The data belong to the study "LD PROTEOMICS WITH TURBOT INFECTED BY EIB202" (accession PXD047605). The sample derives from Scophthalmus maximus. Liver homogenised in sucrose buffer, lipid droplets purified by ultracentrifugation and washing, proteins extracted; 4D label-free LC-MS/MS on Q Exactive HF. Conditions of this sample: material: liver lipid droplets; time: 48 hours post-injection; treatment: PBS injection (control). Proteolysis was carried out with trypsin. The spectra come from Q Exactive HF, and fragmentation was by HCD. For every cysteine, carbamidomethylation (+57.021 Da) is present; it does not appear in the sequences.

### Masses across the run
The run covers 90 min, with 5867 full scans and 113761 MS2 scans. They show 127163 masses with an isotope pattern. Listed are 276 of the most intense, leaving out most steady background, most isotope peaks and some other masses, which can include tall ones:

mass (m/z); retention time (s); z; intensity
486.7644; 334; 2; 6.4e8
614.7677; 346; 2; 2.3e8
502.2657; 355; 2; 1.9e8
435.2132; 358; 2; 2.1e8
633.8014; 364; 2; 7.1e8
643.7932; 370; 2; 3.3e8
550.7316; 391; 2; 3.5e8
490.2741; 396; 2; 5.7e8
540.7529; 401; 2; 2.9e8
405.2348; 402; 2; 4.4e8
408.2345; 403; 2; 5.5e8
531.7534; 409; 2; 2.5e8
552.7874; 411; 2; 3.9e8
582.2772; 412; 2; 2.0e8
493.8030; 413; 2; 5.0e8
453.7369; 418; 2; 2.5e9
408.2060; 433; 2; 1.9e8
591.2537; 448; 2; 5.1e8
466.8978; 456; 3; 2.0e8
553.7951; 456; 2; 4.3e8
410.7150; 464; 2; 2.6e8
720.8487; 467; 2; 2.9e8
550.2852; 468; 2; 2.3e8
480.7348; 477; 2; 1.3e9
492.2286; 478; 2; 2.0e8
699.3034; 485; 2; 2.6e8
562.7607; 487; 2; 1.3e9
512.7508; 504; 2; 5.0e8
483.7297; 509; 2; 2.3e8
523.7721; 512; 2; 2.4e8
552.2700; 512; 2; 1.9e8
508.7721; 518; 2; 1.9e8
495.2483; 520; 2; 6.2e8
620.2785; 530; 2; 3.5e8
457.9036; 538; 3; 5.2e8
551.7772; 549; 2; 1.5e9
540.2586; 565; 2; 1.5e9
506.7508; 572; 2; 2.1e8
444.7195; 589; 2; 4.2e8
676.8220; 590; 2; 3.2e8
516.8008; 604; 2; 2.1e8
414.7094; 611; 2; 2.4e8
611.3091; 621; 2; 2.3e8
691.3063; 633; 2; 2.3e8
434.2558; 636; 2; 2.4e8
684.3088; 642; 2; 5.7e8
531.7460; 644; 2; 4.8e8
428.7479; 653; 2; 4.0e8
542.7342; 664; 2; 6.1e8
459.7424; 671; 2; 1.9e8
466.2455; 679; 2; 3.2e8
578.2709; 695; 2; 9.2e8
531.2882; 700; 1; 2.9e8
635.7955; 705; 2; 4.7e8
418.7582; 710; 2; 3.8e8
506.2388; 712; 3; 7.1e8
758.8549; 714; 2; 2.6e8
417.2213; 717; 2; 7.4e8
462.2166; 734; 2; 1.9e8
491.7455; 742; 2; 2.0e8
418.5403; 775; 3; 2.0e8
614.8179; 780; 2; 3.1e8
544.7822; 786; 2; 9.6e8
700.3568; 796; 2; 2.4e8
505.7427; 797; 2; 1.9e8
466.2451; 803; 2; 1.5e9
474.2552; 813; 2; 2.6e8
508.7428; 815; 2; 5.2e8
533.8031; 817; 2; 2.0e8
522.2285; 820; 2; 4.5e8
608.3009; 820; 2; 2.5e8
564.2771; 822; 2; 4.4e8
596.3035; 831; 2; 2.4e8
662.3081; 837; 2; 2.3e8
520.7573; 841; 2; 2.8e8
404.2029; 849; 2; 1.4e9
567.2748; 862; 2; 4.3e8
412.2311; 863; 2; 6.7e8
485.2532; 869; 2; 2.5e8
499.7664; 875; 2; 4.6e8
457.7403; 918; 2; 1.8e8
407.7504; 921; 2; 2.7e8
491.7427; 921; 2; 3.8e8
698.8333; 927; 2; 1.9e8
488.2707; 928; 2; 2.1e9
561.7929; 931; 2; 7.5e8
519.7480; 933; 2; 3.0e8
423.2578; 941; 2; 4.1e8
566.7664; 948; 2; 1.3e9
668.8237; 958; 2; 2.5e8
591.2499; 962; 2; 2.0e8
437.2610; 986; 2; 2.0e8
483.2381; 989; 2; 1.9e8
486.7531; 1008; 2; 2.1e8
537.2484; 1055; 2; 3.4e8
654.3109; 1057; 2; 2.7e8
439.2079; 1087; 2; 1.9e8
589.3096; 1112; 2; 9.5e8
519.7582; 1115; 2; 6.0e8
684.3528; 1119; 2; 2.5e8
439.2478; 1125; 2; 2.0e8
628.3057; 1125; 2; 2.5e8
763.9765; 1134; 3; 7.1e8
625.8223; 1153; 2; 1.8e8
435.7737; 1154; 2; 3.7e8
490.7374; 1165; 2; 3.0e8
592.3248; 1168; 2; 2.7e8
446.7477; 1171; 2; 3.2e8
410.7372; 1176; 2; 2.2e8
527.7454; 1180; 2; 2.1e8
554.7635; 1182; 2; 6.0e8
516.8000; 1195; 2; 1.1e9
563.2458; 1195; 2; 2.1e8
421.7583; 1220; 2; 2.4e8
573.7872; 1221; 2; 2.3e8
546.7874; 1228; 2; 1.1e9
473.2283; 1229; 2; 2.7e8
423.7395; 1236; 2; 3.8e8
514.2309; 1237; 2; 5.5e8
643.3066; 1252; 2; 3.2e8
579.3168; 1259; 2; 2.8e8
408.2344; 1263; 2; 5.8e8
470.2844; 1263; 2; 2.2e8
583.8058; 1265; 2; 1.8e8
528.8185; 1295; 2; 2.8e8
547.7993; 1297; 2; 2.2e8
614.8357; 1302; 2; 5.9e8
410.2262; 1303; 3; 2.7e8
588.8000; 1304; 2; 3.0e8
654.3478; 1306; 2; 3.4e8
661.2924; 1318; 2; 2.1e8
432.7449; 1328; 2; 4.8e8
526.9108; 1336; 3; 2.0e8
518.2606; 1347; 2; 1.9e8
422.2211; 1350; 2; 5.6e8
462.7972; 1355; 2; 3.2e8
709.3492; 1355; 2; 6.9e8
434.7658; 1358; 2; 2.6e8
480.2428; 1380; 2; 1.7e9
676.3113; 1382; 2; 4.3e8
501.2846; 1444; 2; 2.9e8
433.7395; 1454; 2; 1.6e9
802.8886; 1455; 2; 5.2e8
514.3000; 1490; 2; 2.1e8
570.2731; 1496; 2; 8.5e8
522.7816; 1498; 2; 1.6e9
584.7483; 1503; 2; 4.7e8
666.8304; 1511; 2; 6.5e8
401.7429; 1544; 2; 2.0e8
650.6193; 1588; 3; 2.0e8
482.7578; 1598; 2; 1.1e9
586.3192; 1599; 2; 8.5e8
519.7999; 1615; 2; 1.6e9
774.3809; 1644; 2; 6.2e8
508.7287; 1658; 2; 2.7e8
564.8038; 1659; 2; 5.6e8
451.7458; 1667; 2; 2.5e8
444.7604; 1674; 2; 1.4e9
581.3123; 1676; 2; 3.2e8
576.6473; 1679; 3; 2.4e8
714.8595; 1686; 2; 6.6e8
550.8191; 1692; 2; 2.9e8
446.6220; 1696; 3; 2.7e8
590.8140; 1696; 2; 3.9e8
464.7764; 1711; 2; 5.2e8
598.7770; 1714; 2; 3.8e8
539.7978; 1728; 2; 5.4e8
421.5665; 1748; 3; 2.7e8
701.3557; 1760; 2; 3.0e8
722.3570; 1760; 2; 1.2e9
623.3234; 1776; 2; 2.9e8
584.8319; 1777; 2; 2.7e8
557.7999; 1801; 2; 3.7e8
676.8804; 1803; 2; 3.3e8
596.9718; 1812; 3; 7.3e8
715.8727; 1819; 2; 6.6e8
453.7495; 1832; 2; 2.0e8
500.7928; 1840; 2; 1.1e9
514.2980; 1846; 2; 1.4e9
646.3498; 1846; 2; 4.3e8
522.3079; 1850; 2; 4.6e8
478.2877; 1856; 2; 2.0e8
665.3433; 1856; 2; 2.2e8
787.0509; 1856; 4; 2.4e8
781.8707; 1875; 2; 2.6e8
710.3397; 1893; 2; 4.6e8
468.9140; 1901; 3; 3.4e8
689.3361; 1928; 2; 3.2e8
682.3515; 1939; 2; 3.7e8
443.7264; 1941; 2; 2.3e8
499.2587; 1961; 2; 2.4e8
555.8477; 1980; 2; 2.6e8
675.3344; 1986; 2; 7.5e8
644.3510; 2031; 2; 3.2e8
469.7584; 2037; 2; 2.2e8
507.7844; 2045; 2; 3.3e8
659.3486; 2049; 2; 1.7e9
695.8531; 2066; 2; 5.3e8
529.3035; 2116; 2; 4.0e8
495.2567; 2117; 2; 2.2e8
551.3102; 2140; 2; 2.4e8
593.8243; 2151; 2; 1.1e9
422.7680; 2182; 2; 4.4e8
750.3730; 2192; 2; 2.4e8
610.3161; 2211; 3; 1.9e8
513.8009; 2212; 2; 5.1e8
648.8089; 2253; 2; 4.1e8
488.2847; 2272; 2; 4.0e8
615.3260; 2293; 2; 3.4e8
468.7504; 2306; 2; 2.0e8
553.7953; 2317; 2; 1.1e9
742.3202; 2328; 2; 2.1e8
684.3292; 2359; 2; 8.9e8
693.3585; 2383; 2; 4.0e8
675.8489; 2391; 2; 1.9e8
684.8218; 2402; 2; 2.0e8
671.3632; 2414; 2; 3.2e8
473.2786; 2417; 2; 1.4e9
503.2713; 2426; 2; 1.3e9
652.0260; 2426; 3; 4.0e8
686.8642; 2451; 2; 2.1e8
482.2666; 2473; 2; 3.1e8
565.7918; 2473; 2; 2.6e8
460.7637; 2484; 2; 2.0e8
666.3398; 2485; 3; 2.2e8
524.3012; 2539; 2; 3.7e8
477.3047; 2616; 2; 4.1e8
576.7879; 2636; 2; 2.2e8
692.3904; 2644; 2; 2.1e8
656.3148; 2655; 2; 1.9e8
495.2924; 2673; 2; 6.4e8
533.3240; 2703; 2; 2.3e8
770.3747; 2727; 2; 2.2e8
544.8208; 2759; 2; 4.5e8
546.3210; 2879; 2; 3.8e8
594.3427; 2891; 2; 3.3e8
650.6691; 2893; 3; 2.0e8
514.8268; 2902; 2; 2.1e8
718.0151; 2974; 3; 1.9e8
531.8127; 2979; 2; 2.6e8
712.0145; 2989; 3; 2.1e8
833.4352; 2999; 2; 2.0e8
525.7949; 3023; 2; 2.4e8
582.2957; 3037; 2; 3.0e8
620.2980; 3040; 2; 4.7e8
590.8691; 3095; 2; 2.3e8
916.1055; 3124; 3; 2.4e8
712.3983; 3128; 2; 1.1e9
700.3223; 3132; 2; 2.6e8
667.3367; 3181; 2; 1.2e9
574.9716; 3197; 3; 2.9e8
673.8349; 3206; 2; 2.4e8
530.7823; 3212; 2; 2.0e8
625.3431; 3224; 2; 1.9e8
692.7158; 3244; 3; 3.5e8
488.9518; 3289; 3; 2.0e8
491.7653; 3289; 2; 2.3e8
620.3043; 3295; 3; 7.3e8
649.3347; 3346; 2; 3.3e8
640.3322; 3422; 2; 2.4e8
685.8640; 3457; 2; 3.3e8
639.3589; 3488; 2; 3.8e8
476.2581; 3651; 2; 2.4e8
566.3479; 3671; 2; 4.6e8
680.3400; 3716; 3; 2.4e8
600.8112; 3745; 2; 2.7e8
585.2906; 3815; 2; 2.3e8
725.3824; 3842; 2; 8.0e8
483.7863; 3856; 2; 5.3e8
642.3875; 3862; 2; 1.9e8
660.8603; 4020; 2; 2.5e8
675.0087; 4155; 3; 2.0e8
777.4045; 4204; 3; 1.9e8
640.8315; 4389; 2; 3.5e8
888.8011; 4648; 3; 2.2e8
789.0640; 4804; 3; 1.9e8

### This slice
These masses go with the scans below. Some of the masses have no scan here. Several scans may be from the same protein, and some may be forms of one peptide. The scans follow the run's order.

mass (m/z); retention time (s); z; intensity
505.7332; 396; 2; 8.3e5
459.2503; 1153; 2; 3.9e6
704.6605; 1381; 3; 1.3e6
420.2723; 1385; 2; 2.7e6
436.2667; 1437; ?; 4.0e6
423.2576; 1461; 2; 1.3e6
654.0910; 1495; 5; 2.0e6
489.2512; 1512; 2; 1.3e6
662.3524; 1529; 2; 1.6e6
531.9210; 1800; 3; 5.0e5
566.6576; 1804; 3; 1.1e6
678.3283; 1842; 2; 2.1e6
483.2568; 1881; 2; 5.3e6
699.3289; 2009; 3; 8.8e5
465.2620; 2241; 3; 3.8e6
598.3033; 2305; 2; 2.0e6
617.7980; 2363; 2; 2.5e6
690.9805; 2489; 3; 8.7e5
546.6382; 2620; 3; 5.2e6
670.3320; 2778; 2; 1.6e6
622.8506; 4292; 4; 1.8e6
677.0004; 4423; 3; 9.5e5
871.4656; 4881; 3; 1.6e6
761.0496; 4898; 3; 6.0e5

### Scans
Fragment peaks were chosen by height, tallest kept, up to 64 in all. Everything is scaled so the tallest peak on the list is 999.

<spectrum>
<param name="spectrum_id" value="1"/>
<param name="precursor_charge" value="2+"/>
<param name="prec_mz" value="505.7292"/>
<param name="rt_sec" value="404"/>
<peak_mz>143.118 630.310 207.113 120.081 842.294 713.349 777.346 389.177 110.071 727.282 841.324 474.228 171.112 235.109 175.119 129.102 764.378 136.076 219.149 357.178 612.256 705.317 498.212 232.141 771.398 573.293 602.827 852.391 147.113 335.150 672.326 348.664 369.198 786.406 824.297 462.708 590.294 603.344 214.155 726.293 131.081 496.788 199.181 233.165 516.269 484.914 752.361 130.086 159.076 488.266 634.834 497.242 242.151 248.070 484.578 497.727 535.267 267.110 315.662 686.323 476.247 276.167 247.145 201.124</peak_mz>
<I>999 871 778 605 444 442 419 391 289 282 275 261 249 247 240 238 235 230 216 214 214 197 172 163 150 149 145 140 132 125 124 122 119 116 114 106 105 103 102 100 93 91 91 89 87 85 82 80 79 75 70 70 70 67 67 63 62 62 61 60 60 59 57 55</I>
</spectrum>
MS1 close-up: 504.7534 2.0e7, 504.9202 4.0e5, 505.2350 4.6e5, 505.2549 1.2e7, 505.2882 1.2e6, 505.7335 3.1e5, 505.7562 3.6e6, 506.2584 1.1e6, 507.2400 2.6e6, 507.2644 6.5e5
Suggested sequence: GTFDNAETR [90%]
Source protein: Cytoplasmic dynein 1 heavy chain 1 (A0A8D3E8F3)
Peaks accounted for: 175.119 (y1) | 276.167 (y2) | 476.247 (y4) | 590.294 (y5) | 705.317 (y6) | 852.391 (y7) | 159.076 (b2) | 131.081 (a2) | 120.081 (imm F)

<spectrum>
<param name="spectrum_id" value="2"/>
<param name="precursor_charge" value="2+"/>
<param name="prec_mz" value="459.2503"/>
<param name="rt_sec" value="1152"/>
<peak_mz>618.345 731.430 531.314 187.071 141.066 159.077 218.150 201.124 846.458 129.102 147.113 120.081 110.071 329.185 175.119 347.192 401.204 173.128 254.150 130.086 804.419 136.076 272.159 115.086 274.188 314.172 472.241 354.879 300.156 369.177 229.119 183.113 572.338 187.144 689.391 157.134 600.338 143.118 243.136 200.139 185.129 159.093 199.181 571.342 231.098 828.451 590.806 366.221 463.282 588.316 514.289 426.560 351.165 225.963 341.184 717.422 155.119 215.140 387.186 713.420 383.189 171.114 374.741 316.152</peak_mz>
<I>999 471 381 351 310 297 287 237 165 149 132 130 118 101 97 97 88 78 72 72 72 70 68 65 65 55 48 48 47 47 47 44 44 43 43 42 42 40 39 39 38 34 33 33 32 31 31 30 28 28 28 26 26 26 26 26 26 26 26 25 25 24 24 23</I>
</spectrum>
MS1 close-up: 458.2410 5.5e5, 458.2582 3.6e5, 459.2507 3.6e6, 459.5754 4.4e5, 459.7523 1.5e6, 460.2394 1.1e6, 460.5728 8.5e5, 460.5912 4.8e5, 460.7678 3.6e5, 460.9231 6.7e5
Suggested sequence: ADLATVEAK [95%]
Source protein: Cytoplasmic dynein 1 heavy chain 1 (A0A8D3E8F3)
Peaks accounted for: 147.113 (y1) | 218.150 (y2) | 347.192 (y3) | 618.345 (y6) | 731.430 (y7) | 366.221 (y7^2) | 846.458 (y8) | 187.071 (b2) | 300.156 (b3) | 472.241 (b5) | 129.102 (y1-H2O) | 130.086 (y1-NH3) | 200.139 (y2-H2O) | 201.124 (y2-NH3) | 329.185 (y3-H2O) | 600.338 (y6-H2O) | 713.420 (y7-H2O) | 828.451 (y8-H2O) | 159.077 (a2) | 272.159 (a3) | 157.134 (int(LA-CO)) | 185.129 (int(LA)) | 229.119 (int(DL)) | 401.204 (int(DLAT))

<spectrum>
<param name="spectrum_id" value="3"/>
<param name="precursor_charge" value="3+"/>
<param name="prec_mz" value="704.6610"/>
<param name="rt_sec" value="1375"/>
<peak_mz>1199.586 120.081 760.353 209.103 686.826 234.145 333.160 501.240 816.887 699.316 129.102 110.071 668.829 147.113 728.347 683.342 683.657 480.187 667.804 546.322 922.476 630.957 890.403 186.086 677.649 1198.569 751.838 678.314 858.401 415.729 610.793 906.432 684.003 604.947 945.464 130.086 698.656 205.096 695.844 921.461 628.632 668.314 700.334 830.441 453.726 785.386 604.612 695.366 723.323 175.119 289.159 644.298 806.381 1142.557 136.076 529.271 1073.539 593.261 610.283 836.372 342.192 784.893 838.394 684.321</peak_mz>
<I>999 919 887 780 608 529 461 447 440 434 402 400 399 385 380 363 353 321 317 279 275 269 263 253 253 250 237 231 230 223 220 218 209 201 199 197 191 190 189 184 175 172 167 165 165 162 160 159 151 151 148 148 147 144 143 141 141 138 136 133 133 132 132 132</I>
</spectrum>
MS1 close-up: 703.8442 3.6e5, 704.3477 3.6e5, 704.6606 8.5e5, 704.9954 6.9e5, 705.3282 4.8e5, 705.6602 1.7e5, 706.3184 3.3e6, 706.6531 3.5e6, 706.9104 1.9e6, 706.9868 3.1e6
Suggested sequence: FGQM(ox)LGQNM(ox)QDFHAQISK [99%]
Source protein: Cytoplasmic dynein 1 heavy chain 1 (A0A8D3E8F3)
Peaks accounted for: 147.113 (y1) | 234.145 (y2) | 546.322 (y5) | 342.192 (y6^2) | 830.441 (y7) | 415.729 (y7^2) | 945.464 (y8) | 1073.539 (y9) | 610.793 (y10^2) | 667.804 (y11^2) | 760.353 (y13^2) | 816.887 (y14^2) | 890.403 (y15^2) | 205.096 (b2) | 333.160 (b3) | 480.187 (b4) | 593.261 (b5) | 129.102 (y1-H2O) | 130.086 (y1-NH3) | 723.323 (y12-NH3^2) | 728.347 (y13-CH4SO^2) | 751.838 (y13-NH3^2) | 784.893 (y14-CH4SO^2) | 529.271 (b5-CH4SO) | 698.656 (precursor-H2O^3) | 110.071 (imm H) | 120.081 (imm F)

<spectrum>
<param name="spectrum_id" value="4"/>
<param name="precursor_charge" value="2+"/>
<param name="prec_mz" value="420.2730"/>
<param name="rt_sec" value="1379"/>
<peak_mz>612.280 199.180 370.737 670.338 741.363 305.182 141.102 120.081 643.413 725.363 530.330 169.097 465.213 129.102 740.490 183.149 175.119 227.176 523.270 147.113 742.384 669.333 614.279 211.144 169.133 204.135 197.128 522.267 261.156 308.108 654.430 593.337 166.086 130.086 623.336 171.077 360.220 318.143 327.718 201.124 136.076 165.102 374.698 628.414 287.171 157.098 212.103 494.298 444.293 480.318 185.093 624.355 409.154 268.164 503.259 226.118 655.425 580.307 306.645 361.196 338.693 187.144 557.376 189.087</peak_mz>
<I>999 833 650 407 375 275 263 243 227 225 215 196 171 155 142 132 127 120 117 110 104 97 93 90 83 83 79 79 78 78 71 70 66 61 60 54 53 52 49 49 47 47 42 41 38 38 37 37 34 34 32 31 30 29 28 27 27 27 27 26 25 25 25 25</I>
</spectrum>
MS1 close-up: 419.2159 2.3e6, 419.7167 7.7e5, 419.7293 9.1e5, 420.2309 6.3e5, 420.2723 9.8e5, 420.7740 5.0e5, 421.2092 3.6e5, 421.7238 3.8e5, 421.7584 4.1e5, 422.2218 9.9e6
Suggested sequence: VPLGIVNK [90%]
Source protein: Cytoplasmic dynein 1 heavy chain 1 (A0A8D3E8F3)
Peaks accounted for: 147.113 (y1) | 261.156 (y2) | 360.220 (y3) | 530.330 (y5) | 643.413 (y6) | 370.737 (y7^2) | 197.128 (b2) | 480.318 (b5) | 129.102 (y1-H2O) | 130.086 (y1-NH3) | 169.133 (a2)
Another precursor seems to contribute: LIFCTGK (2+, m/z 419.73): 204.135 (y2) | 227.176 (b2) | 305.182 (y3) | 465.213 (y4) | 612.280 (y5) | 725.363 (y6)

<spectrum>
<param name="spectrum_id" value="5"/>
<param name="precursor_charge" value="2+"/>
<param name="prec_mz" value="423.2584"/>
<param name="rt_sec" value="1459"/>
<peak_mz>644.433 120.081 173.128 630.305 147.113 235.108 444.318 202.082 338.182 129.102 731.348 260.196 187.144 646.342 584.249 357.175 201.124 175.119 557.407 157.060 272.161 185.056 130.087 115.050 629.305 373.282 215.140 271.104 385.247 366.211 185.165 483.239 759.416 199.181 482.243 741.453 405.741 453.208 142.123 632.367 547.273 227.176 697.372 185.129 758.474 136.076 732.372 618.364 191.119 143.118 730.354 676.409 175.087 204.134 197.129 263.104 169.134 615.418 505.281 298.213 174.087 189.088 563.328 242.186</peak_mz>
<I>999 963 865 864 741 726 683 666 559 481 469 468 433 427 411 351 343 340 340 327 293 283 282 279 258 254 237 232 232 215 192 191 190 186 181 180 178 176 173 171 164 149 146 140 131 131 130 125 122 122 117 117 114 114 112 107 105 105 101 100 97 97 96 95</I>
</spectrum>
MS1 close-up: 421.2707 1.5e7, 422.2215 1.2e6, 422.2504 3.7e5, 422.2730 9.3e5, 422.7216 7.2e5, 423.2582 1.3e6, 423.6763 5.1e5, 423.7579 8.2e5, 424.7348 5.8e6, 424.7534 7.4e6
Suggested sequence: SNSLALIK [99%]
Source protein: Cytoplasmic dynein 1 heavy chain 1 (A0A8D3E8F3)
Peaks accounted for: 147.113 (y1) | 260.196 (y2) | 373.282 (y3) | 444.318 (y4) | 557.407 (y5) | 644.433 (y6) | 758.474 (y7) | 202.082 (b2) | 129.102 (y1-H2O) | 130.087 (y1-NH3) | 242.186 (y2-H2O) | 741.453 (y7-NH3) | 185.056 (b2-NH3) | 271.104 (b3-H2O) | 174.087 (a2) | 272.161 (int(SLA)) | 298.213 (int(LAL)) | 385.247 (int(SLAL))

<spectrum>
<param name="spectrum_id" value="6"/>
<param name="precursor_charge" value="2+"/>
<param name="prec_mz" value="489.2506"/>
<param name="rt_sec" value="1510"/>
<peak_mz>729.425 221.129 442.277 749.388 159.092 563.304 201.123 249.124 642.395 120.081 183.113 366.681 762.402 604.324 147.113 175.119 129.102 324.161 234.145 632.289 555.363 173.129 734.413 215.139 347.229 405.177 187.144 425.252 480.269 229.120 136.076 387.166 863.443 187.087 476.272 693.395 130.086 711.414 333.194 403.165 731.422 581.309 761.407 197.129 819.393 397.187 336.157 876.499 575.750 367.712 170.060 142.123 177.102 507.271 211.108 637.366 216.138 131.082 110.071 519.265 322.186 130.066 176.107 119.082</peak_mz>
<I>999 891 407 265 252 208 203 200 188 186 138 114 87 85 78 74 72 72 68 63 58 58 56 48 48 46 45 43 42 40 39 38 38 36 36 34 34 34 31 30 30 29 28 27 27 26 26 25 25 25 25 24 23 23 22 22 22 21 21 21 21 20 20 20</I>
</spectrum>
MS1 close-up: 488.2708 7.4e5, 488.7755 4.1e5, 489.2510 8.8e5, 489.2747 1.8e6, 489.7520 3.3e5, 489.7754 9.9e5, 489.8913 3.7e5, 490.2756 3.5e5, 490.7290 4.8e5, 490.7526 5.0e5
Suggested sequence: EVWSELSK [99%]
Source protein: Cytoplasmic dynein 1 heavy chain 1 (A0A8D3E8F3)
Peaks accounted for: 147.113 (y1) | 234.145 (y2) | 347.229 (y3) | 476.272 (y4) | 563.304 (y5) | 749.388 (y6) | 229.120 (b2) | 129.102 (y1-H2O) | 130.086 (y1-NH3) | 216.138 (y2-H2O) | 366.681 (y6-NH3^2) | 211.108 (b2-H2O) | 397.187 (b3-H2O) | 201.123 (a2) | 403.165 (int(WSE)) | 159.092 (imm W)
Another precursor seems to contribute: TFSSIPVAR (2+, m/z 489.27): 175.119 (y1) | 249.124 (b2) | 336.157 (b3) | 442.277 (y4) | 555.363 (y5) | 642.395 (y6) | 729.425 (y7) | 876.499 (y8)

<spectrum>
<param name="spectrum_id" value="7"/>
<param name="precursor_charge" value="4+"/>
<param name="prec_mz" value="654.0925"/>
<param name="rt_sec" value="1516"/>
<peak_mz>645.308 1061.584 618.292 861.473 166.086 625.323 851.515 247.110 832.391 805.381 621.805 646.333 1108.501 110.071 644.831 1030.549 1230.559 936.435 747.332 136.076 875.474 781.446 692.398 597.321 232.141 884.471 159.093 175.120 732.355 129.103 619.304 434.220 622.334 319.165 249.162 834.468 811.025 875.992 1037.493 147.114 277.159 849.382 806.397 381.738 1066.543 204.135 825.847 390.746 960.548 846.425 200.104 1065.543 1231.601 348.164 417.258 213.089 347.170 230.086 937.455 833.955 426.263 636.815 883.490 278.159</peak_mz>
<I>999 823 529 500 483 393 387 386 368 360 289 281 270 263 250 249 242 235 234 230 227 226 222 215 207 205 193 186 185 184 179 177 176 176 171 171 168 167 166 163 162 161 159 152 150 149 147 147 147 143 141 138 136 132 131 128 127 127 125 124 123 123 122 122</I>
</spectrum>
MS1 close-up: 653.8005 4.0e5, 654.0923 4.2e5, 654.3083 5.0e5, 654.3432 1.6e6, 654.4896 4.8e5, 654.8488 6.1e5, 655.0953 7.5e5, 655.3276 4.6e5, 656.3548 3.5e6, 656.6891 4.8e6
Suggested sequence: VLRPQVSAVPQHAPGETVEPQDMK [90%]
Source protein: Cytoplasmic dynein 1 heavy chain 1 (A0A8D3E8F3)
Peaks accounted for: 147.114 (y1) | 278.159 (y2) | 618.292 (y5) | 747.332 (y6) | 1230.559 (y11) | 832.391 (y15^2) | 390.746 (b7^2) | 851.515 (b8) | 426.263 (b8^2) | 692.398 (b13^2) | 833.955 (b16^2) | 884.471 (b17^2) | 129.103 (y1-H2O) | 381.738 (b7-H2O^2) | 834.468 (b8-NH3) | 417.258 (b8-H2O^2) | 875.474 (b17-H2O^2) | 110.071 (imm H)

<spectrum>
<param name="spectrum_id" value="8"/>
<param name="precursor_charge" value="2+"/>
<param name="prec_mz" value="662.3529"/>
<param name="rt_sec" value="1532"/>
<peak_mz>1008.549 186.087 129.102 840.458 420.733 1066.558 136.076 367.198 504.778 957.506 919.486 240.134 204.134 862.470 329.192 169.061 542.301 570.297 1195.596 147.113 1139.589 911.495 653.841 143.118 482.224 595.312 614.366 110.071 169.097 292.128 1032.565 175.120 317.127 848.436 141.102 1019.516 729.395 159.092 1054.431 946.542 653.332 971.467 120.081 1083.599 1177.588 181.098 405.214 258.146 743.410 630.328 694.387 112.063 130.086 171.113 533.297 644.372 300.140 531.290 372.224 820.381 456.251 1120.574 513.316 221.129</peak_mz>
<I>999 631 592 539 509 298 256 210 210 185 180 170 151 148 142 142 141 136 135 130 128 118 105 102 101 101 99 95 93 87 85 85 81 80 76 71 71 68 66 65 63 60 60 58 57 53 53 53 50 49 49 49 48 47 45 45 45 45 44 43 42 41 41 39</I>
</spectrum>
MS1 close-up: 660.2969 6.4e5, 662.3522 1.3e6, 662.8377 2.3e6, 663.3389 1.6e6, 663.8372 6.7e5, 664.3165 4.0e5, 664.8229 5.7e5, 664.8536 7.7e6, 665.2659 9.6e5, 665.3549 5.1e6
Suggested sequence: KEFGPAVIDYGK [99%]
Source protein: Cytoplasmic dynein 1 heavy chain 1 (A0A8D3E8F3)
Peaks accounted for: 147.113 (y1) | 204.134 (y2) | 367.198 (y3) | 482.224 (y4) | 595.312 (y5) | 694.387 (y6) | 862.470 (y8) | 919.486 (y9) | 1066.558 (y10) | 1195.596 (y11) | 258.146 (b2) | 405.214 (b3) | 630.328 (b6) | 729.395 (b7) | 957.506 (b9) | 1120.574 (b10) | 1177.588 (b11) | 129.102 (y1-H2O) | 130.086 (y1-NH3) | 240.134 (b2-H2O) | 653.841 (precursor-NH3^2) | 120.081 (imm F) | 136.076 (imm Y)

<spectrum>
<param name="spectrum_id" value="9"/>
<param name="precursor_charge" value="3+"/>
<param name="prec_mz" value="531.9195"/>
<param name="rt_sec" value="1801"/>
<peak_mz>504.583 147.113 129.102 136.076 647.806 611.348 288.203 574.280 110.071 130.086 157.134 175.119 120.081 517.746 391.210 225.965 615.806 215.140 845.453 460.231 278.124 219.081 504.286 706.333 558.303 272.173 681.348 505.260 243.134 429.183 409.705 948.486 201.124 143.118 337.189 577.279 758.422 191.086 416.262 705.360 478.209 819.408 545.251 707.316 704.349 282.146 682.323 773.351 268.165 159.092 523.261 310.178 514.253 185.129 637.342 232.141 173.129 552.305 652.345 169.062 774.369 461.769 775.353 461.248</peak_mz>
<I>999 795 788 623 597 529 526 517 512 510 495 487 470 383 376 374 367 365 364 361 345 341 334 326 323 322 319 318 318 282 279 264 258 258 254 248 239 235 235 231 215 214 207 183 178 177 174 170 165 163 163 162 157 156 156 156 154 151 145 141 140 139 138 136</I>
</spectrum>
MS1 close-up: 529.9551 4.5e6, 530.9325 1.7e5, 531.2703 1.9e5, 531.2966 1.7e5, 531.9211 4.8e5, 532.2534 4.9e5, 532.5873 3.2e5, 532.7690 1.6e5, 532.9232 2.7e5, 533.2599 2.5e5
Suggested sequence: EGLM(ox)LDTHEELYK [99%]
Source protein: Cytoplasmic dynein 1 heavy chain 1 (A0A8D3E8F3)
Peaks accounted for: 147.113 (y1) | 310.178 (y2) | 552.305 (y4) | 681.348 (y5) | 409.705 (y6^2) | 460.231 (y7^2) | 517.746 (y8^2) | 647.806 (y10^2) | 704.349 (y11^2) | 129.102 (y1-H2O) | 130.086 (y1-NH3) | 615.806 (y10-CH4SO^2) | 169.062 (b2-H2O) | 282.146 (b3-H2O) | 429.183 (b4-H2O) | 110.071 (imm H) | 136.076 (imm Y)

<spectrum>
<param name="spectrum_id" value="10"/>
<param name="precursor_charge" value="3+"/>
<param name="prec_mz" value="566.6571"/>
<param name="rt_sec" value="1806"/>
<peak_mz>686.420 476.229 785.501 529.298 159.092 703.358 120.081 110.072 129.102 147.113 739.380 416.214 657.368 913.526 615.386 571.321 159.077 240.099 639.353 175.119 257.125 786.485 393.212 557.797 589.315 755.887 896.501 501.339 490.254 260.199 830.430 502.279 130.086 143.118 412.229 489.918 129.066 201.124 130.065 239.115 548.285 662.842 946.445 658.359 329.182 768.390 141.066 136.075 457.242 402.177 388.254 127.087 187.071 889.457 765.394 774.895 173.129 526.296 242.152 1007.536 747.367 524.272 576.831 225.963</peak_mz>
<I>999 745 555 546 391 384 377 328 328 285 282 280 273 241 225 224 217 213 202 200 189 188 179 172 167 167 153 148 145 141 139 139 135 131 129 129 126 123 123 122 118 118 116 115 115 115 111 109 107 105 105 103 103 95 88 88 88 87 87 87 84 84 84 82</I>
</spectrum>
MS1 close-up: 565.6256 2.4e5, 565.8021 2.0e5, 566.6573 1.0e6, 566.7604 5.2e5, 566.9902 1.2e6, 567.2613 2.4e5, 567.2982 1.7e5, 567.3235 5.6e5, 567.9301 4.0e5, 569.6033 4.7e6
Suggested sequence: KDTAIQQQVANLQLK [99%]
Source protein: Cytoplasmic dynein 1 heavy chain 1 (A0A8D3E8F3)
Peaks accounted for: 147.113 (y1) | 260.199 (y2) | 388.254 (y3) | 501.339 (y4) | 615.386 (y5) | 686.420 (y6) | 785.501 (y7) | 416.214 (b4) | 529.298 (b5) | 329.182 (b6^2) | 393.212 (b7^2) | 457.242 (b8^2) | 129.102 (y1-H2O) | 130.086 (y1-NH3) | 576.831 (y10-NH3^2) | 639.353 (b6-H2O) | 768.390 (b7-NH3)

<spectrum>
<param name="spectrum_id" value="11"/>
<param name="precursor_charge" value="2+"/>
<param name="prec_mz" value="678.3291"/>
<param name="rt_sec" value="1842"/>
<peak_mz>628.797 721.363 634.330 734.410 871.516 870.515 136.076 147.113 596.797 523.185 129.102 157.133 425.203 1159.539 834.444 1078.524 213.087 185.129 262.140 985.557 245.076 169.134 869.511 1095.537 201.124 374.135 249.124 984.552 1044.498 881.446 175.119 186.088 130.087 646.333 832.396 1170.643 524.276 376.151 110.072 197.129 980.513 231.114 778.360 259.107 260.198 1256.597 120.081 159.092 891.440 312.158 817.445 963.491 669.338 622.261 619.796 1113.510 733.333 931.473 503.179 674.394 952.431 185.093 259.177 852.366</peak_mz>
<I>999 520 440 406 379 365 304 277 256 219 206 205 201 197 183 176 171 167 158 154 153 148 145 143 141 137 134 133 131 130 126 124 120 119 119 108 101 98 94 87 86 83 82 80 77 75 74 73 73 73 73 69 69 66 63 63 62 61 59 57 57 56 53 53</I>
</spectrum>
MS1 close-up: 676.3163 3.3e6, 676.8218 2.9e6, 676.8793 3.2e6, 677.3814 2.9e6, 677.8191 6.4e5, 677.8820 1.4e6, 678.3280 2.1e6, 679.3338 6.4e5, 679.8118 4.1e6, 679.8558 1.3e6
Suggested sequence: VPDYM(ox)PIVYDK [99%]
Source protein: Cytoplasmic dynein 1 heavy chain 1 (A0A8D3E8F3)
Peaks accounted for: 147.113 (y1) | 262.140 (y2) | 425.203 (y3) | 524.276 (y4) | 734.410 (y6) | 881.446 (y7) | 1044.498 (y8) | 1159.539 (y9) | 1256.597 (y10) | 628.797 (y10^2) | 197.129 (b2) | 312.158 (b3) | 622.261 (b5) | 832.396 (b7) | 931.473 (b8) | 129.102 (y1-H2O) | 130.087 (y1-NH3) | 817.445 (y7-CH4SO) | 980.513 (y8-CH4SO) | 1095.537 (y9-CH4SO) | 596.797 (y10-CH4SO^2) | 619.796 (y10-H2O^2) | 169.134 (a2) | 646.333 (precursor-CH4SO^2) | 669.338 (precursor-H2O^2) | 376.151 (int(PDY)) | 523.185 (int(PDYM(ox))) | 136.076 (imm Y)

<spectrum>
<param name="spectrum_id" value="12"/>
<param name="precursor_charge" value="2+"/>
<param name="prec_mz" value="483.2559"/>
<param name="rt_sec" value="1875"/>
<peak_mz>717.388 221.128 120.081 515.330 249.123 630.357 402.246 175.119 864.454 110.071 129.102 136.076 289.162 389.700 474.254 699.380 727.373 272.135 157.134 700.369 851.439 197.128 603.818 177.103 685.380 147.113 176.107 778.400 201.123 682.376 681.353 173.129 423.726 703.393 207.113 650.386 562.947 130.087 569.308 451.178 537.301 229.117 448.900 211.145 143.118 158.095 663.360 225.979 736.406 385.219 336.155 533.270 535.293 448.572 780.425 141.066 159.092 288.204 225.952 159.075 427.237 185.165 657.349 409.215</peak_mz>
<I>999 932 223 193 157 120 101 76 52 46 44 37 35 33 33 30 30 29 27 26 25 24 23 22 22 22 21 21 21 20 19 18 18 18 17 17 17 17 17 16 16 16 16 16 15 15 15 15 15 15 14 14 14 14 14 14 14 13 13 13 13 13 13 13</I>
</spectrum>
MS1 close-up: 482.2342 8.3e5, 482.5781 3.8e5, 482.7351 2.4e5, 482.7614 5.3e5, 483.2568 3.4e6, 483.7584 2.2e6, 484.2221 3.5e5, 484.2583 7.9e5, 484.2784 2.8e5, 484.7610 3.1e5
Suggested sequence: TFSDILNR [99%]
Source protein: Cytoplasmic dynein 1 heavy chain 1 (A0A8D3E8F3)
Peaks accounted for: 175.119 (y1) | 289.162 (y2) | 402.246 (y3) | 515.330 (y4) | 630.357 (y5) | 717.388 (y6) | 864.454 (y7) | 249.123 (b2) | 336.155 (b3) | 451.178 (b4) | 158.095 (y1-NH3) | 272.135 (y2-NH3) | 385.219 (y3-NH3) | 699.380 (y6-H2O) | 700.369 (y6-NH3) | 423.726 (y7-H2O^2) | 221.128 (a2) | 474.254 (precursor-H2O^2) | 201.123 (int(DI-CO)) | 229.117 (int(DI)) | 120.081 (imm F)

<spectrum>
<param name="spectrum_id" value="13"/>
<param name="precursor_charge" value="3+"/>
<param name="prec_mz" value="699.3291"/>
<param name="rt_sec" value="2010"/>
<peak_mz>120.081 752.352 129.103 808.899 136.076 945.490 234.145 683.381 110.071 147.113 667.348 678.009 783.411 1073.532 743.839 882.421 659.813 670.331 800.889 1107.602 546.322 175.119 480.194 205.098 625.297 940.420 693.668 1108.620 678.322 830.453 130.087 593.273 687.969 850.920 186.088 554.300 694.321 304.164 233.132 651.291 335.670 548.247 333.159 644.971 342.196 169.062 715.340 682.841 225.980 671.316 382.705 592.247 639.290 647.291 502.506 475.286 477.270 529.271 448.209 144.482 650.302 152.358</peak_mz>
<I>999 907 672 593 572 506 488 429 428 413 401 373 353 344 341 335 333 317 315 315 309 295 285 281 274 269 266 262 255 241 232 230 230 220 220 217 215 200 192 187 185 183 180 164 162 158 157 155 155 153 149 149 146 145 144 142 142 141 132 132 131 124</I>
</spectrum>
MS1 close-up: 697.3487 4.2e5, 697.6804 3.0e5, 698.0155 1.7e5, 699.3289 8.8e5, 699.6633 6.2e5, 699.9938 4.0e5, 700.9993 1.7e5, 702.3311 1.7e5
Compared with scan 3, this peptide measures about 16.00 Da lighter. Recurring here: that scan's b4, b5, y1, y2, y5, y6^2, y7 and y9. Moved by the same mass, divided by the ion's charge: scan 3's y11^2 to 659.813, y13^2 to 752.352, y14^2 to 808.899, y15^2 to 882.421.
Suggested sequence: FGQM(ox)LGQNMQDFHAQISK [99%]
Source protein: Cytoplasmic dynein 1 heavy chain 1 (A0A8D3E8F3)
Peaks accounted for: 147.113 (y1) | 234.145 (y2) | 475.286 (y4) | 546.322 (y5) | 683.381 (y6) | 342.196 (y6^2) | 830.453 (y7) | 945.490 (y8) | 1073.532 (y9) | 659.813 (y11^2) | 752.352 (y13^2) | 808.899 (y14^2) | 882.421 (y15^2) | 205.098 (b2) | 333.159 (b3) | 480.194 (b4) | 593.273 (b5) | 650.302 (b6) | 129.103 (y1-H2O) | 130.087 (y1-NH3) | 651.291 (y11-NH3^2) | 715.340 (y12-NH3^2) | 743.839 (y13-NH3^2) | 186.088 (int(GQ)) | 110.071 (imm H) | 120.081 (imm F)

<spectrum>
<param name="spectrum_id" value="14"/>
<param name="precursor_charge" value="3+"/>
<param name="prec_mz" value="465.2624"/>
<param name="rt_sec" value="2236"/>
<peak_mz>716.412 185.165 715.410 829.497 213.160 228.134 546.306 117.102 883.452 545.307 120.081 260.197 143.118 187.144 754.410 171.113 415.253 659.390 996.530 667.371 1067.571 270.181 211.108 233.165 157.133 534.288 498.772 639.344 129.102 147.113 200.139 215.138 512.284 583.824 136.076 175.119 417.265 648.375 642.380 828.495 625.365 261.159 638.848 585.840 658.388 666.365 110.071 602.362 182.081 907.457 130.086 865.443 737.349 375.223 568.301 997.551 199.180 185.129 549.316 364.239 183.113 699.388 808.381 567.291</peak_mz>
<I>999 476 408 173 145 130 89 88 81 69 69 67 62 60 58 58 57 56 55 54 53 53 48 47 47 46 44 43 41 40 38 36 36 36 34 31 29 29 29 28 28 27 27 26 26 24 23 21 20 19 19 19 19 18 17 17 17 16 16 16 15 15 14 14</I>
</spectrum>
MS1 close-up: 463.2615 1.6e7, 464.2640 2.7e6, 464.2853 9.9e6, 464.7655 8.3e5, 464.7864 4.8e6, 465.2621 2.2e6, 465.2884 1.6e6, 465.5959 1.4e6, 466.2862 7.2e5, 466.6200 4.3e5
Suggested sequence: VQVALEELHDLK [99%]
Source protein: Cytoplasmic dynein 1 heavy chain 1 (A0A8D3E8F3)
Peaks accounted for: 147.113 (y1) | 260.197 (y2) | 375.223 (y3) | 512.284 (y4) | 625.365 (y5) | 754.410 (y6) | 883.452 (y7) | 996.530 (y8) | 498.772 (y8^2) | 1067.571 (y9) | 534.288 (y9^2) | 583.824 (y10^2) | 228.134 (b2) | 129.102 (y1-H2O) | 130.086 (y1-NH3) | 865.443 (y7-H2O) | 638.848 (y11-H2O^2) | 639.344 (y11-NH3^2) | 211.108 (b2-NH3) | 200.139 (a2) | 110.071 (imm H)
Another precursor seems to contribute: VLGLEQLR (2+, m/z 464.28): 175.119 (y1) | 213.160 (b2) | 270.181 (b3) | 545.307 (y4) | 658.388 (y5) | 715.410 (y6) | 828.495 (y7)

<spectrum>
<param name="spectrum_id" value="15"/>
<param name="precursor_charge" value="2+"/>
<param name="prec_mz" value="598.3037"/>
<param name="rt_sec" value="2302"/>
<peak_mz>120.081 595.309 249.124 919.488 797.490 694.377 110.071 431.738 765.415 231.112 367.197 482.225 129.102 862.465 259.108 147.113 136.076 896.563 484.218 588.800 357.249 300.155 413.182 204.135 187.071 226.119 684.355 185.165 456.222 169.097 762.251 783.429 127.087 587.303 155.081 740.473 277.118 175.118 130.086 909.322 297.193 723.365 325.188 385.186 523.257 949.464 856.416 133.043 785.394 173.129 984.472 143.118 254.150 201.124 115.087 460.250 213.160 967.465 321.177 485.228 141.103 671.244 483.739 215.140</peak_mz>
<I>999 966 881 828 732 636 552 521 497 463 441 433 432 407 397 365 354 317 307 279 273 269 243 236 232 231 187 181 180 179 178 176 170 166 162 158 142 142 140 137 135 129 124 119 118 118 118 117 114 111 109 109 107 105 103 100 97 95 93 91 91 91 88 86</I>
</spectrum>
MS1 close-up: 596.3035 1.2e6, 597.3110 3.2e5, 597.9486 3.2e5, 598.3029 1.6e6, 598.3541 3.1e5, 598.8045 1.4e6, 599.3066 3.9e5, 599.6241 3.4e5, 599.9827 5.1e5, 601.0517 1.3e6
Relative to scan 8, this peptide measures about 128.10 Da lighter. The peaks in common include scan 8's y1, y2, y3, y4, y5, y6, y8 and y9. Moved by the same mass: scan 8's b3 to 277.118 (b2 here).
Suggested sequence: EFGPAVIDYGK [99%]
Source protein: Cytoplasmic dynein 1 heavy chain 1 (A0A8D3E8F3)
Peaks accounted for: 147.113 (y1) | 204.135 (y2) | 367.197 (y3) | 482.225 (y4) | 595.309 (y5) | 694.377 (y6) | 765.415 (y7) | 862.465 (y8) | 431.738 (y8^2) | 919.488 (y9) | 460.250 (y9^2) | 277.118 (b2) | 129.102 (y1-H2O) | 130.086 (y1-NH3) | 259.108 (b2-H2O) | 413.182 (b4-H2O) | 484.218 (b5-H2O) | 249.124 (a2) | 127.087 (int(GP-CO)) | 141.103 (int(PA-CO)) | 155.081 (int(GP)) | 169.097 (int(PA)) | 185.165 (int(VI-CO)) | 213.160 (int(VI)) | 226.119 (int(GPA)) | 325.188 (int(GPAV)) | 120.081 (imm F) | 136.076 (imm Y)
Another precursor seems to contribute: EGIVGGVVQPLK (2+, m/z 598.36): 187.071 (b2) | 300.155 (b3) | 357.249 (y3) | 797.490 (y8) | 896.563 (y9)

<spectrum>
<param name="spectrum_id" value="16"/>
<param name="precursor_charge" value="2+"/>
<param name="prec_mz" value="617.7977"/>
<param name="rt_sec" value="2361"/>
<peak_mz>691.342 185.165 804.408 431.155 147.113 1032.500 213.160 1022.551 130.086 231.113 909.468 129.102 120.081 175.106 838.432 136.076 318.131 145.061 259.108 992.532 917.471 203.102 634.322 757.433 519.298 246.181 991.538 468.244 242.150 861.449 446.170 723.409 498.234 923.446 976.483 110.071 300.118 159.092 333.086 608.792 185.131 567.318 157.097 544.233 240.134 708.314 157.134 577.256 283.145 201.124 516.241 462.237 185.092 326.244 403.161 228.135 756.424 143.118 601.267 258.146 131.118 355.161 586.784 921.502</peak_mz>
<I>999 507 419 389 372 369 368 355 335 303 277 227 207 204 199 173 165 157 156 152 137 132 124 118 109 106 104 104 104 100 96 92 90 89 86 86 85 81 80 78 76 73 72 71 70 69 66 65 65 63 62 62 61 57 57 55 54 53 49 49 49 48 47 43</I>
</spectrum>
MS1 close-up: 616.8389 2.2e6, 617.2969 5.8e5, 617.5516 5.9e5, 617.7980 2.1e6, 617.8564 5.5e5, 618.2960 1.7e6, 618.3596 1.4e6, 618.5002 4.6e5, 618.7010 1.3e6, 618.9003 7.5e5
Suggested sequence: TTDLLNDWEK [90%]
Source protein: Cytoplasmic dynein 1 heavy chain 1 (A0A8D3E8F3)
Peaks accounted for: 147.113 (y1) | 462.237 (y3) | 577.256 (y4) | 917.471 (y7) | 1032.500 (y8) | 203.102 (b2) | 318.131 (b3) | 129.102 (y1-H2O) | 130.086 (y1-NH3) | 258.146 (y2-H2O) | 185.092 (b2-H2O) | 300.118 (b3-H2O) | 175.106 (a2) | 608.792 (precursor-H2O^2) | 431.155 (int(DWE)) | 159.092 (imm W)

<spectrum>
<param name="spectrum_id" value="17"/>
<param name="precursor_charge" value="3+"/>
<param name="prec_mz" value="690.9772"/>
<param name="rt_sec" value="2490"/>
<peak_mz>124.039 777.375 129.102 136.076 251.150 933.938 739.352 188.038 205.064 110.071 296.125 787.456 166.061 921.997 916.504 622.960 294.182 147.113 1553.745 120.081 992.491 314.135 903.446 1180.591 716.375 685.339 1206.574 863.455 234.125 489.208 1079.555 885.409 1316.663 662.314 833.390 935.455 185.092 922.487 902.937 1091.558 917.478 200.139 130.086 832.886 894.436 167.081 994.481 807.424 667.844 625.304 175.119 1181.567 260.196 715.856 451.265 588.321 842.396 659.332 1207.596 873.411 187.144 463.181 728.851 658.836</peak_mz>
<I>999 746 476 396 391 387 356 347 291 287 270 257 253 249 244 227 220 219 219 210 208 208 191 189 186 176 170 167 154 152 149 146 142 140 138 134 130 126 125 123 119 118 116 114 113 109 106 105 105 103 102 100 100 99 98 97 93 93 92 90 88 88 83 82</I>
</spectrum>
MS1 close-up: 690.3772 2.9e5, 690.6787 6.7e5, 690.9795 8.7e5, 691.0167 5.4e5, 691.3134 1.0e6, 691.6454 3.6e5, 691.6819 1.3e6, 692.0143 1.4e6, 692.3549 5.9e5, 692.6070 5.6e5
Suggested sequence: GM(ox)PSEPSYDVEFQHYLR [99%]
Source protein: Cytoplasmic dynein 1 heavy chain 1 (A0A8D3E8F3)
Peaks accounted for: 175.119 (y1) | 451.265 (y3) | 588.321 (y4) | 716.375 (y5) | 863.455 (y6) | 992.491 (y7) | 1091.558 (y8) | 1206.574 (y9) | 685.339 (y10^2) | 728.851 (y11^2) | 1553.745 (y12) | 777.375 (y12^2) | 885.409 (y14^2) | 933.938 (y15^2) | 622.960 (y15^3) | 205.064 (b2) | 832.886 (y13-H2O^2) | 833.390 (y13-NH3^2) | 296.125 (int(PSE-H2O)) | 314.135 (int(PSE)) | 463.181 (int(PSYD)) | 110.071 (imm H) | 120.081 (imm F) | 136.076 (imm Y)

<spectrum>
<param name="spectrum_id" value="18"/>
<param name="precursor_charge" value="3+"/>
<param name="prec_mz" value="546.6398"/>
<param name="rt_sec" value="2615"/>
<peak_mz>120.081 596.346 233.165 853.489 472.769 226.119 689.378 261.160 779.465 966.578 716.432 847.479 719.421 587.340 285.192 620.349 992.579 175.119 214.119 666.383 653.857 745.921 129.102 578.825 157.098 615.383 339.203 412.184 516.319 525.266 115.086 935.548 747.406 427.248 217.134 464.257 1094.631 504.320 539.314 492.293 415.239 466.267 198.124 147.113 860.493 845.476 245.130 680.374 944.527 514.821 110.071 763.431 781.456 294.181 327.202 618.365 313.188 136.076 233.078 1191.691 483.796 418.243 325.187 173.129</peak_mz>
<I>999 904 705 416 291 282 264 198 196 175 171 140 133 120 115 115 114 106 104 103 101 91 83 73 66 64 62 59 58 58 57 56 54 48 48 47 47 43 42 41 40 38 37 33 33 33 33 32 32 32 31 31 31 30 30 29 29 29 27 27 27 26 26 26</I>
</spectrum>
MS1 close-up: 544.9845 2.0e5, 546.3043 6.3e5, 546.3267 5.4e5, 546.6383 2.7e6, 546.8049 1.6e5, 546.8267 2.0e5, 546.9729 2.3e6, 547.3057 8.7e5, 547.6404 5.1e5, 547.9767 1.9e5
Suggested sequence: FLADPQIHTVLVER [99%]
Source protein: Cytoplasmic dynein 1 heavy chain 1 (A0A8D3E8F3)
Peaks accounted for: 175.119 (y1) | 516.319 (y4) | 615.383 (y5) | 716.432 (y6) | 853.489 (y7) | 427.248 (y7^2) | 966.578 (y8) | 1094.631 (y9) | 1191.691 (y10) | 596.346 (y10^2) | 653.857 (y11^2) | 689.378 (y12^2) | 745.921 (y13^2) | 261.160 (b2) | 418.243 (y7-H2O^2) | 587.340 (y10-H2O^2) | 680.374 (y12-H2O^2) | 233.165 (a2) | 198.124 (int(PQ-CO)) | 226.119 (int(PQ)) | 339.203 (int(PQI)) | 412.184 (int(ADPQ)) | 110.071 (imm H) | 120.081 (imm F)
Another precursor seems to contribute: VGGVLTVTAFK (2+, m/z 546.33): 147.113 (y1) | 157.098 (b2) | 214.119 (b3) | 294.181 (y2) | 313.188 (b4) | 466.267 (y4) | 666.383 (y6) | 779.465 (y7) | 992.579 (y10)

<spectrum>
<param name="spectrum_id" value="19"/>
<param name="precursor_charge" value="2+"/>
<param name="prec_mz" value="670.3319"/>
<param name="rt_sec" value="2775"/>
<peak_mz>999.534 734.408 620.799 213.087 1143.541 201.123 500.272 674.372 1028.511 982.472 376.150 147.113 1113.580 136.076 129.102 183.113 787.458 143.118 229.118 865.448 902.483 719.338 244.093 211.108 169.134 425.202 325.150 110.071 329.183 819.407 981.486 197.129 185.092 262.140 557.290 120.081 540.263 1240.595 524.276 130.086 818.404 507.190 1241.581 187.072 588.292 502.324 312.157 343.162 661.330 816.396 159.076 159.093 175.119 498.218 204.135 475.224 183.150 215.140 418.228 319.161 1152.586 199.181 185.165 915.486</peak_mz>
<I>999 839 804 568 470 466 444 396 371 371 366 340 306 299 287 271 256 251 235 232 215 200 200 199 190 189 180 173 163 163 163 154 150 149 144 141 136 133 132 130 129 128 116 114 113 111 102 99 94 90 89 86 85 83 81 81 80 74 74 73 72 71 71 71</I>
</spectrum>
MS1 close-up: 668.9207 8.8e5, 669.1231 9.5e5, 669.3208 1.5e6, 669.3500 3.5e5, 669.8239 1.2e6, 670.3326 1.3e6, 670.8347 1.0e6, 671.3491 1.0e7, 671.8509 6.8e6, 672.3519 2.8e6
Compared with scan 11, the neutral mass is about 15.99 Da lighter. Shared peaks include that scan's b2, b3, y1, y2, y3, y4 and y6. Moved by the same mass: that scan's b7 to 816.396, y7 to 865.448, y8 to 1028.511, y9 to 1143.541, y10 to 1240.595.
Suggested sequence: VPDYMPIVYDK [99%]
Source protein: Cytoplasmic dynein 1 heavy chain 1 (A0A8D3E8F3)
Peaks accounted for: 147.113 (y1) | 262.140 (y2) | 425.202 (y3) | 524.276 (y4) | 734.408 (y6) | 865.448 (y7) | 1028.511 (y8) | 1143.541 (y9) | 1240.595 (y10) | 620.799 (y10^2) | 197.129 (b2) | 312.157 (b3) | 816.396 (b7) | 129.102 (y1-H2O) | 130.086 (y1-NH3) | 169.134 (a2) | 661.330 (precursor-H2O^2) | 376.150 (int(PDY)) | 507.190 (int(PDYM)) | 136.076 (imm Y)
Another precursor seems to contribute: GEGIYVWDVDGK (2+, m/z 669.32): 187.072 (b2) | 204.135 (y2) | 244.093 (b3) | 319.161 (y3) | 418.228 (y4) | 719.338 (y6) | 818.404 (y7)

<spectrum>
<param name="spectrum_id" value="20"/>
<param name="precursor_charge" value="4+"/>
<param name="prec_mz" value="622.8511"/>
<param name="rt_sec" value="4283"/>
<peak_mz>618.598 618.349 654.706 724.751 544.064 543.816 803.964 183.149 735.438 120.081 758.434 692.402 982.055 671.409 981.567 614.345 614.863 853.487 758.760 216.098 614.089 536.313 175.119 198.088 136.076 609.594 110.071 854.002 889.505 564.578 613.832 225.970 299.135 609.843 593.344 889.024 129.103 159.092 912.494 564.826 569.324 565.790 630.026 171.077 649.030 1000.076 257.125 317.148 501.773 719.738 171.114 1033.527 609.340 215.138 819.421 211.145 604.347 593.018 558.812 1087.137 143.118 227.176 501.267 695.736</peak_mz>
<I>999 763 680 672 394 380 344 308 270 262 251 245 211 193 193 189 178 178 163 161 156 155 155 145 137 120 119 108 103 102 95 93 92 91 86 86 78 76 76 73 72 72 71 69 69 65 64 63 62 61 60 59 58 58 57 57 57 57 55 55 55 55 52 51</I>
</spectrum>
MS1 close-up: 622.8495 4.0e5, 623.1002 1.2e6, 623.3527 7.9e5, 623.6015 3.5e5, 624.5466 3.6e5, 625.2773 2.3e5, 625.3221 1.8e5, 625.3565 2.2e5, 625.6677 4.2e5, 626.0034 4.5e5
Suggested sequence: QSTPIGQAVHQLLLIQAFRPDR [99%]
Source protein: Cytoplasmic dynein 1 heavy chain 1 (A0A8D3E8F3)
Peaks accounted for: 175.119 (y1) | 501.773 (y8^2) | 614.863 (y10^2) | 671.409 (y11^2) | 735.438 (y12^2) | 803.964 (y13^2) | 536.313 (y13^3) | 853.487 (y14^2) | 569.324 (y14^3) | 889.024 (y15^2) | 593.018 (y15^3) | 981.567 (y17^2) | 654.706 (y17^3) | 692.402 (y18^3) | 724.751 (y19^3) | 543.816 (y19^4) | 758.434 (y20^3) | 216.098 (b2) | 317.148 (b3) | 198.088 (b2-H2O) | 299.135 (b3-H2O) | 501.267 (b10-H2O^2) | 565.790 (b11-NH3^2) | 618.349 (precursor-H2O^4) | 618.598 (precursor-NH3^4) | 143.118 (int(IG-CO)) | 171.114 (int(IG)) | 183.149 (int(PI-CO)) | 211.145 (int(PI)) | 227.176 (int(LL)) | 257.125 (int(GQA)) | 110.071 (imm H) | 120.081 (imm F) | 544.064 (y19^4+i)

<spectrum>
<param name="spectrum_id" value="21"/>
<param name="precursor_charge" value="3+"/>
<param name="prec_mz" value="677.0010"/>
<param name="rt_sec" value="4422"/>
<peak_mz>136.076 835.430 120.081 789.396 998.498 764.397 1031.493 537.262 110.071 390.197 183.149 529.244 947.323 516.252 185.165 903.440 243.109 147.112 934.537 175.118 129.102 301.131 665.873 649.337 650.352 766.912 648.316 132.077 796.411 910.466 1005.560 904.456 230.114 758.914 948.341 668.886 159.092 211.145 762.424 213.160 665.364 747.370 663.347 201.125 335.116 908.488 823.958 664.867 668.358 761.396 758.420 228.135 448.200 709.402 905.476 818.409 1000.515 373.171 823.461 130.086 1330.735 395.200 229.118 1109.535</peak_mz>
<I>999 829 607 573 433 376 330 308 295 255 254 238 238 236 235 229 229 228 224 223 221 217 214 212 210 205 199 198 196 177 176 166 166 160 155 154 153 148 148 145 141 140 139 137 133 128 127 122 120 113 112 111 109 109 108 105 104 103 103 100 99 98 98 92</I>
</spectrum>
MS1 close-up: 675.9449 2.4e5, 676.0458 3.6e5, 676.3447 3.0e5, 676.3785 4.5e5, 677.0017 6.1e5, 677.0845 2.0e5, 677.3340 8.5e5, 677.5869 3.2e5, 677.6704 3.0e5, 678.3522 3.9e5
Suggested sequence: HYLDFINQYANLFNEK [99%]
Source protein: Cytoplasmic dynein 1 heavy chain 1 (A0A8D3E8F3)
Peaks accounted for: 147.112 (y1) | 390.197 (y3) | 537.262 (y4) | 650.352 (y5) | 764.397 (y6) | 835.430 (y7) | 998.498 (y8) | 301.131 (b2) | 529.244 (b4) | 789.396 (b6) | 395.200 (b6^2) | 903.440 (b7) | 1031.493 (b8) | 516.252 (b8^2) | 129.102 (y1-H2O) | 130.086 (y1-NH3) | 373.171 (y3-NH3) | 747.370 (y6-NH3) | 818.409 (y7-NH3) | 1109.535 (y9-NH3) | 761.396 (a6) | 201.125 (int(LD-CO)) | 228.135 (int(IN)) | 229.118 (int(LD)) | 243.109 (int(NQ)) | 110.071 (imm H) | 120.081 (imm F) | 136.076 (imm Y)

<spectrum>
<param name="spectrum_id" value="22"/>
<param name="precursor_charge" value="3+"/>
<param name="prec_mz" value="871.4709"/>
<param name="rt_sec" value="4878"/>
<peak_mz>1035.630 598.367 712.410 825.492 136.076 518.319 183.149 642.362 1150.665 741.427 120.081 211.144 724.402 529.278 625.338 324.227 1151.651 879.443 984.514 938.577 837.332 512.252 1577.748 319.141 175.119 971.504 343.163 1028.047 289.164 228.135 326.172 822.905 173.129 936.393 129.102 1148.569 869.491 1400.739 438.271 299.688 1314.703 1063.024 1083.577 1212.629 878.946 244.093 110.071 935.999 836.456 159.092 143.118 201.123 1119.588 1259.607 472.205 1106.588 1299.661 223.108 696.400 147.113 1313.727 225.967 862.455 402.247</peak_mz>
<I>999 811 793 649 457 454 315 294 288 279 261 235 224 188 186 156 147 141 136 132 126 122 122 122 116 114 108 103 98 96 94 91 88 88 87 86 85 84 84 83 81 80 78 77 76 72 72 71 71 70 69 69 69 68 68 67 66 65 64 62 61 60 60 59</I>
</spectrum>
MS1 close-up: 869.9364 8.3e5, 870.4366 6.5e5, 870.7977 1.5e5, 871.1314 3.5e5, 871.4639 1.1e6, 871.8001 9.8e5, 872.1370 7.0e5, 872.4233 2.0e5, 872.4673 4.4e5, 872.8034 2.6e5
Suggested sequence: FGNPLLVQDVESYDPILNPVLNR [90%]
Source protein: Cytoplasmic dynein 1 heavy chain 1 (A0A8D3E8F3)
Peaks accounted for: 175.119 (y1) | 289.164 (y2) | 402.247 (y3) | 598.367 (y5) | 299.688 (y5^2) | 712.410 (y6) | 825.492 (y7) | 938.577 (y8) | 1035.630 (y9) | 518.319 (y9^2) | 1150.665 (y10) | 1313.727 (y11) | 1400.739 (y12) | 319.141 (b3) | 529.278 (b5) | 642.362 (b6) | 741.427 (b7) | 869.491 (b8) | 984.514 (b9) | 1083.577 (b10) | 1212.629 (b11) | 1299.661 (b12) | 1577.748 (b14) | 512.252 (b5-NH3) | 625.338 (b6-NH3) | 724.402 (b7-NH3) | 183.149 (int(PL-CO)) | 211.144 (int(PL)) | 228.135 (int(VQ)) | 244.093 (int(QD)) | 324.227 (int(PLL)) | 326.172 (int(DPI)) | 343.163 (int(VQD)) | 438.271 (int(NPLL)) | 472.205 (int(QDVE)) | 120.081 (imm F) | 136.076 (imm Y)

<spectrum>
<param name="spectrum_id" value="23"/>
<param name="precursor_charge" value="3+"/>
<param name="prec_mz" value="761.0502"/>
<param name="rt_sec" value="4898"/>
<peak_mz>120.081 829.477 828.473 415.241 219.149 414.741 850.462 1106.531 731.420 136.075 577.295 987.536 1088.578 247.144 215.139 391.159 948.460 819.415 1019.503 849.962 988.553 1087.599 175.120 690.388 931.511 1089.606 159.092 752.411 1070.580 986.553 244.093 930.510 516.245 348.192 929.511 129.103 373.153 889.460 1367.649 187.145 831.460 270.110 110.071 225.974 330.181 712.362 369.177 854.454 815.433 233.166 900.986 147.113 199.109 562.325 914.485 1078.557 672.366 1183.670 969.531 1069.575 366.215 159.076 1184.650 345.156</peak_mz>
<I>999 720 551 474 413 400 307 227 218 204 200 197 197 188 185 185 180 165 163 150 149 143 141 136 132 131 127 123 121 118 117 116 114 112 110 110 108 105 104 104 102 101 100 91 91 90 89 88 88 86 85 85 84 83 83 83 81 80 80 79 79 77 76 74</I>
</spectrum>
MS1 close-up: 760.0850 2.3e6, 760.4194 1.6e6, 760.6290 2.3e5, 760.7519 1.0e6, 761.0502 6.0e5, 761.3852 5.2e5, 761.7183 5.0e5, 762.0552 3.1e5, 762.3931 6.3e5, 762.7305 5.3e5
Suggested sequence: ENFIPTIVNFSAEEISDSIR [99%]
Source protein: a variant or close relative of Cytoplasmic dynein 1 heavy chain 1 (A0A8D3E8F3)
Peaks accounted for: 175.120 (y1) | 577.295 (y5) | 690.388 (y6) | 819.415 (y7) | 948.460 (y8) | 1019.503 (y9) | 1106.531 (y10) | 1367.649 (y12) | 889.460 (y16^2) | 244.093 (b2) | 391.159 (b3) | 815.433 (b7) | 914.485 (b8) | 672.366 (y6-H2O) | 373.153 (b3-H2O) | 120.081 (imm F)

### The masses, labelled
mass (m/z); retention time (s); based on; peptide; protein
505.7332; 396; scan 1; GTFDNAETR; Cytoplasmic dynein 1 heavy chain 1 (A0A8D3E8F3)
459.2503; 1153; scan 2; ADLATVEAK; Cytoplasmic dynein 1 heavy chain 1 (A0A8D3E8F3)
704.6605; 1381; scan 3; FGQM(ox)LGQNM(ox)QDFHAQISK; Cytoplasmic dynein 1 heavy chain 1 (A0A8D3E8F3)
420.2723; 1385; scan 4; VPLGIVNK; Cytoplasmic dynein 1 heavy chain 1 (A0A8D3E8F3)
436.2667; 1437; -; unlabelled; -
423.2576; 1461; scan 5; SNSLALIK; Cytoplasmic dynein 1 heavy chain 1 (A0A8D3E8F3)
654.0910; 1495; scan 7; VLRPQVSAVPQHAPGETVEPQDMK; Cytoplasmic dynein 1 heavy chain 1 (A0A8D3E8F3)
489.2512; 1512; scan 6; EVWSELSK; Cytoplasmic dynein 1 heavy chain 1 (A0A8D3E8F3)
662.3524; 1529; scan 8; KEFGPAVIDYGK; Cytoplasmic dynein 1 heavy chain 1 (A0A8D3E8F3)
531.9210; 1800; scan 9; EGLM(ox)LDTHEELYK; Cytoplasmic dynein 1 heavy chain 1 (A0A8D3E8F3)
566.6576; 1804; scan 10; KDTAIQQQVANLQLK; Cytoplasmic dynein 1 heavy chain 1 (A0A8D3E8F3)
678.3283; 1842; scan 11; VPDYM(ox)PIVYDK; Cytoplasmic dynein 1 heavy chain 1 (A0A8D3E8F3)
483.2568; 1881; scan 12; TFSDILNR; Cytoplasmic dynein 1 heavy chain 1 (A0A8D3E8F3)
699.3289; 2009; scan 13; FGQM(ox)LGQNMQDFHAQISK; Cytoplasmic dynein 1 heavy chain 1 (A0A8D3E8F3)
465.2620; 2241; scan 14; VQVALEELHDLK; Cytoplasmic dynein 1 heavy chain 1 (A0A8D3E8F3)
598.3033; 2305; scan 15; EFGPAVIDYGK; Cytoplasmic dynein 1 heavy chain 1 (A0A8D3E8F3)
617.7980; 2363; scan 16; TTDLLNDWEK; Cytoplasmic dynein 1 heavy chain 1 (A0A8D3E8F3)
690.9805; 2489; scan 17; GM(ox)PSEPSYDVEFQHYLR; Cytoplasmic dynein 1 heavy chain 1 (A0A8D3E8F3)
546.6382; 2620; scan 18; FLADPQIHTVLVER; Cytoplasmic dynein 1 heavy chain 1 (A0A8D3E8F3)
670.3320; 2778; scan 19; VPDYMPIVYDK; Cytoplasmic dynein 1 heavy chain 1 (A0A8D3E8F3)
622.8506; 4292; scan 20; QSTPIGQAVHQLLLIQAFRPDR; Cytoplasmic dynein 1 heavy chain 1 (A0A8D3E8F3)
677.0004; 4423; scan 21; HYLDFINQYANLFNEK; Cytoplasmic dynein 1 heavy chain 1 (A0A8D3E8F3)
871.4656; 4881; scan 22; FGNPLLVQDVESYDPILNPVLNR; Cytoplasmic dynein 1 heavy chain 1 (A0A8D3E8F3)
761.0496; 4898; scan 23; ENFIPTIVNFSAEEISDSIR; a variant or close relative of Cytoplasmic dynein 1 heavy chain 1 (A0A8D3E8F3)

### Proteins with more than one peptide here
- Scans 1, 2, 3, 4, 5, 6, 7, 8, 9, 10, 11, 12, 13, 14, 15, 16, 17, 18, 19, 20, 21, 22 and 23: 21 peptides of Cytoplasmic dynein 1 heavy chain 1 (A0A8D3E8F3) or of its close relatives.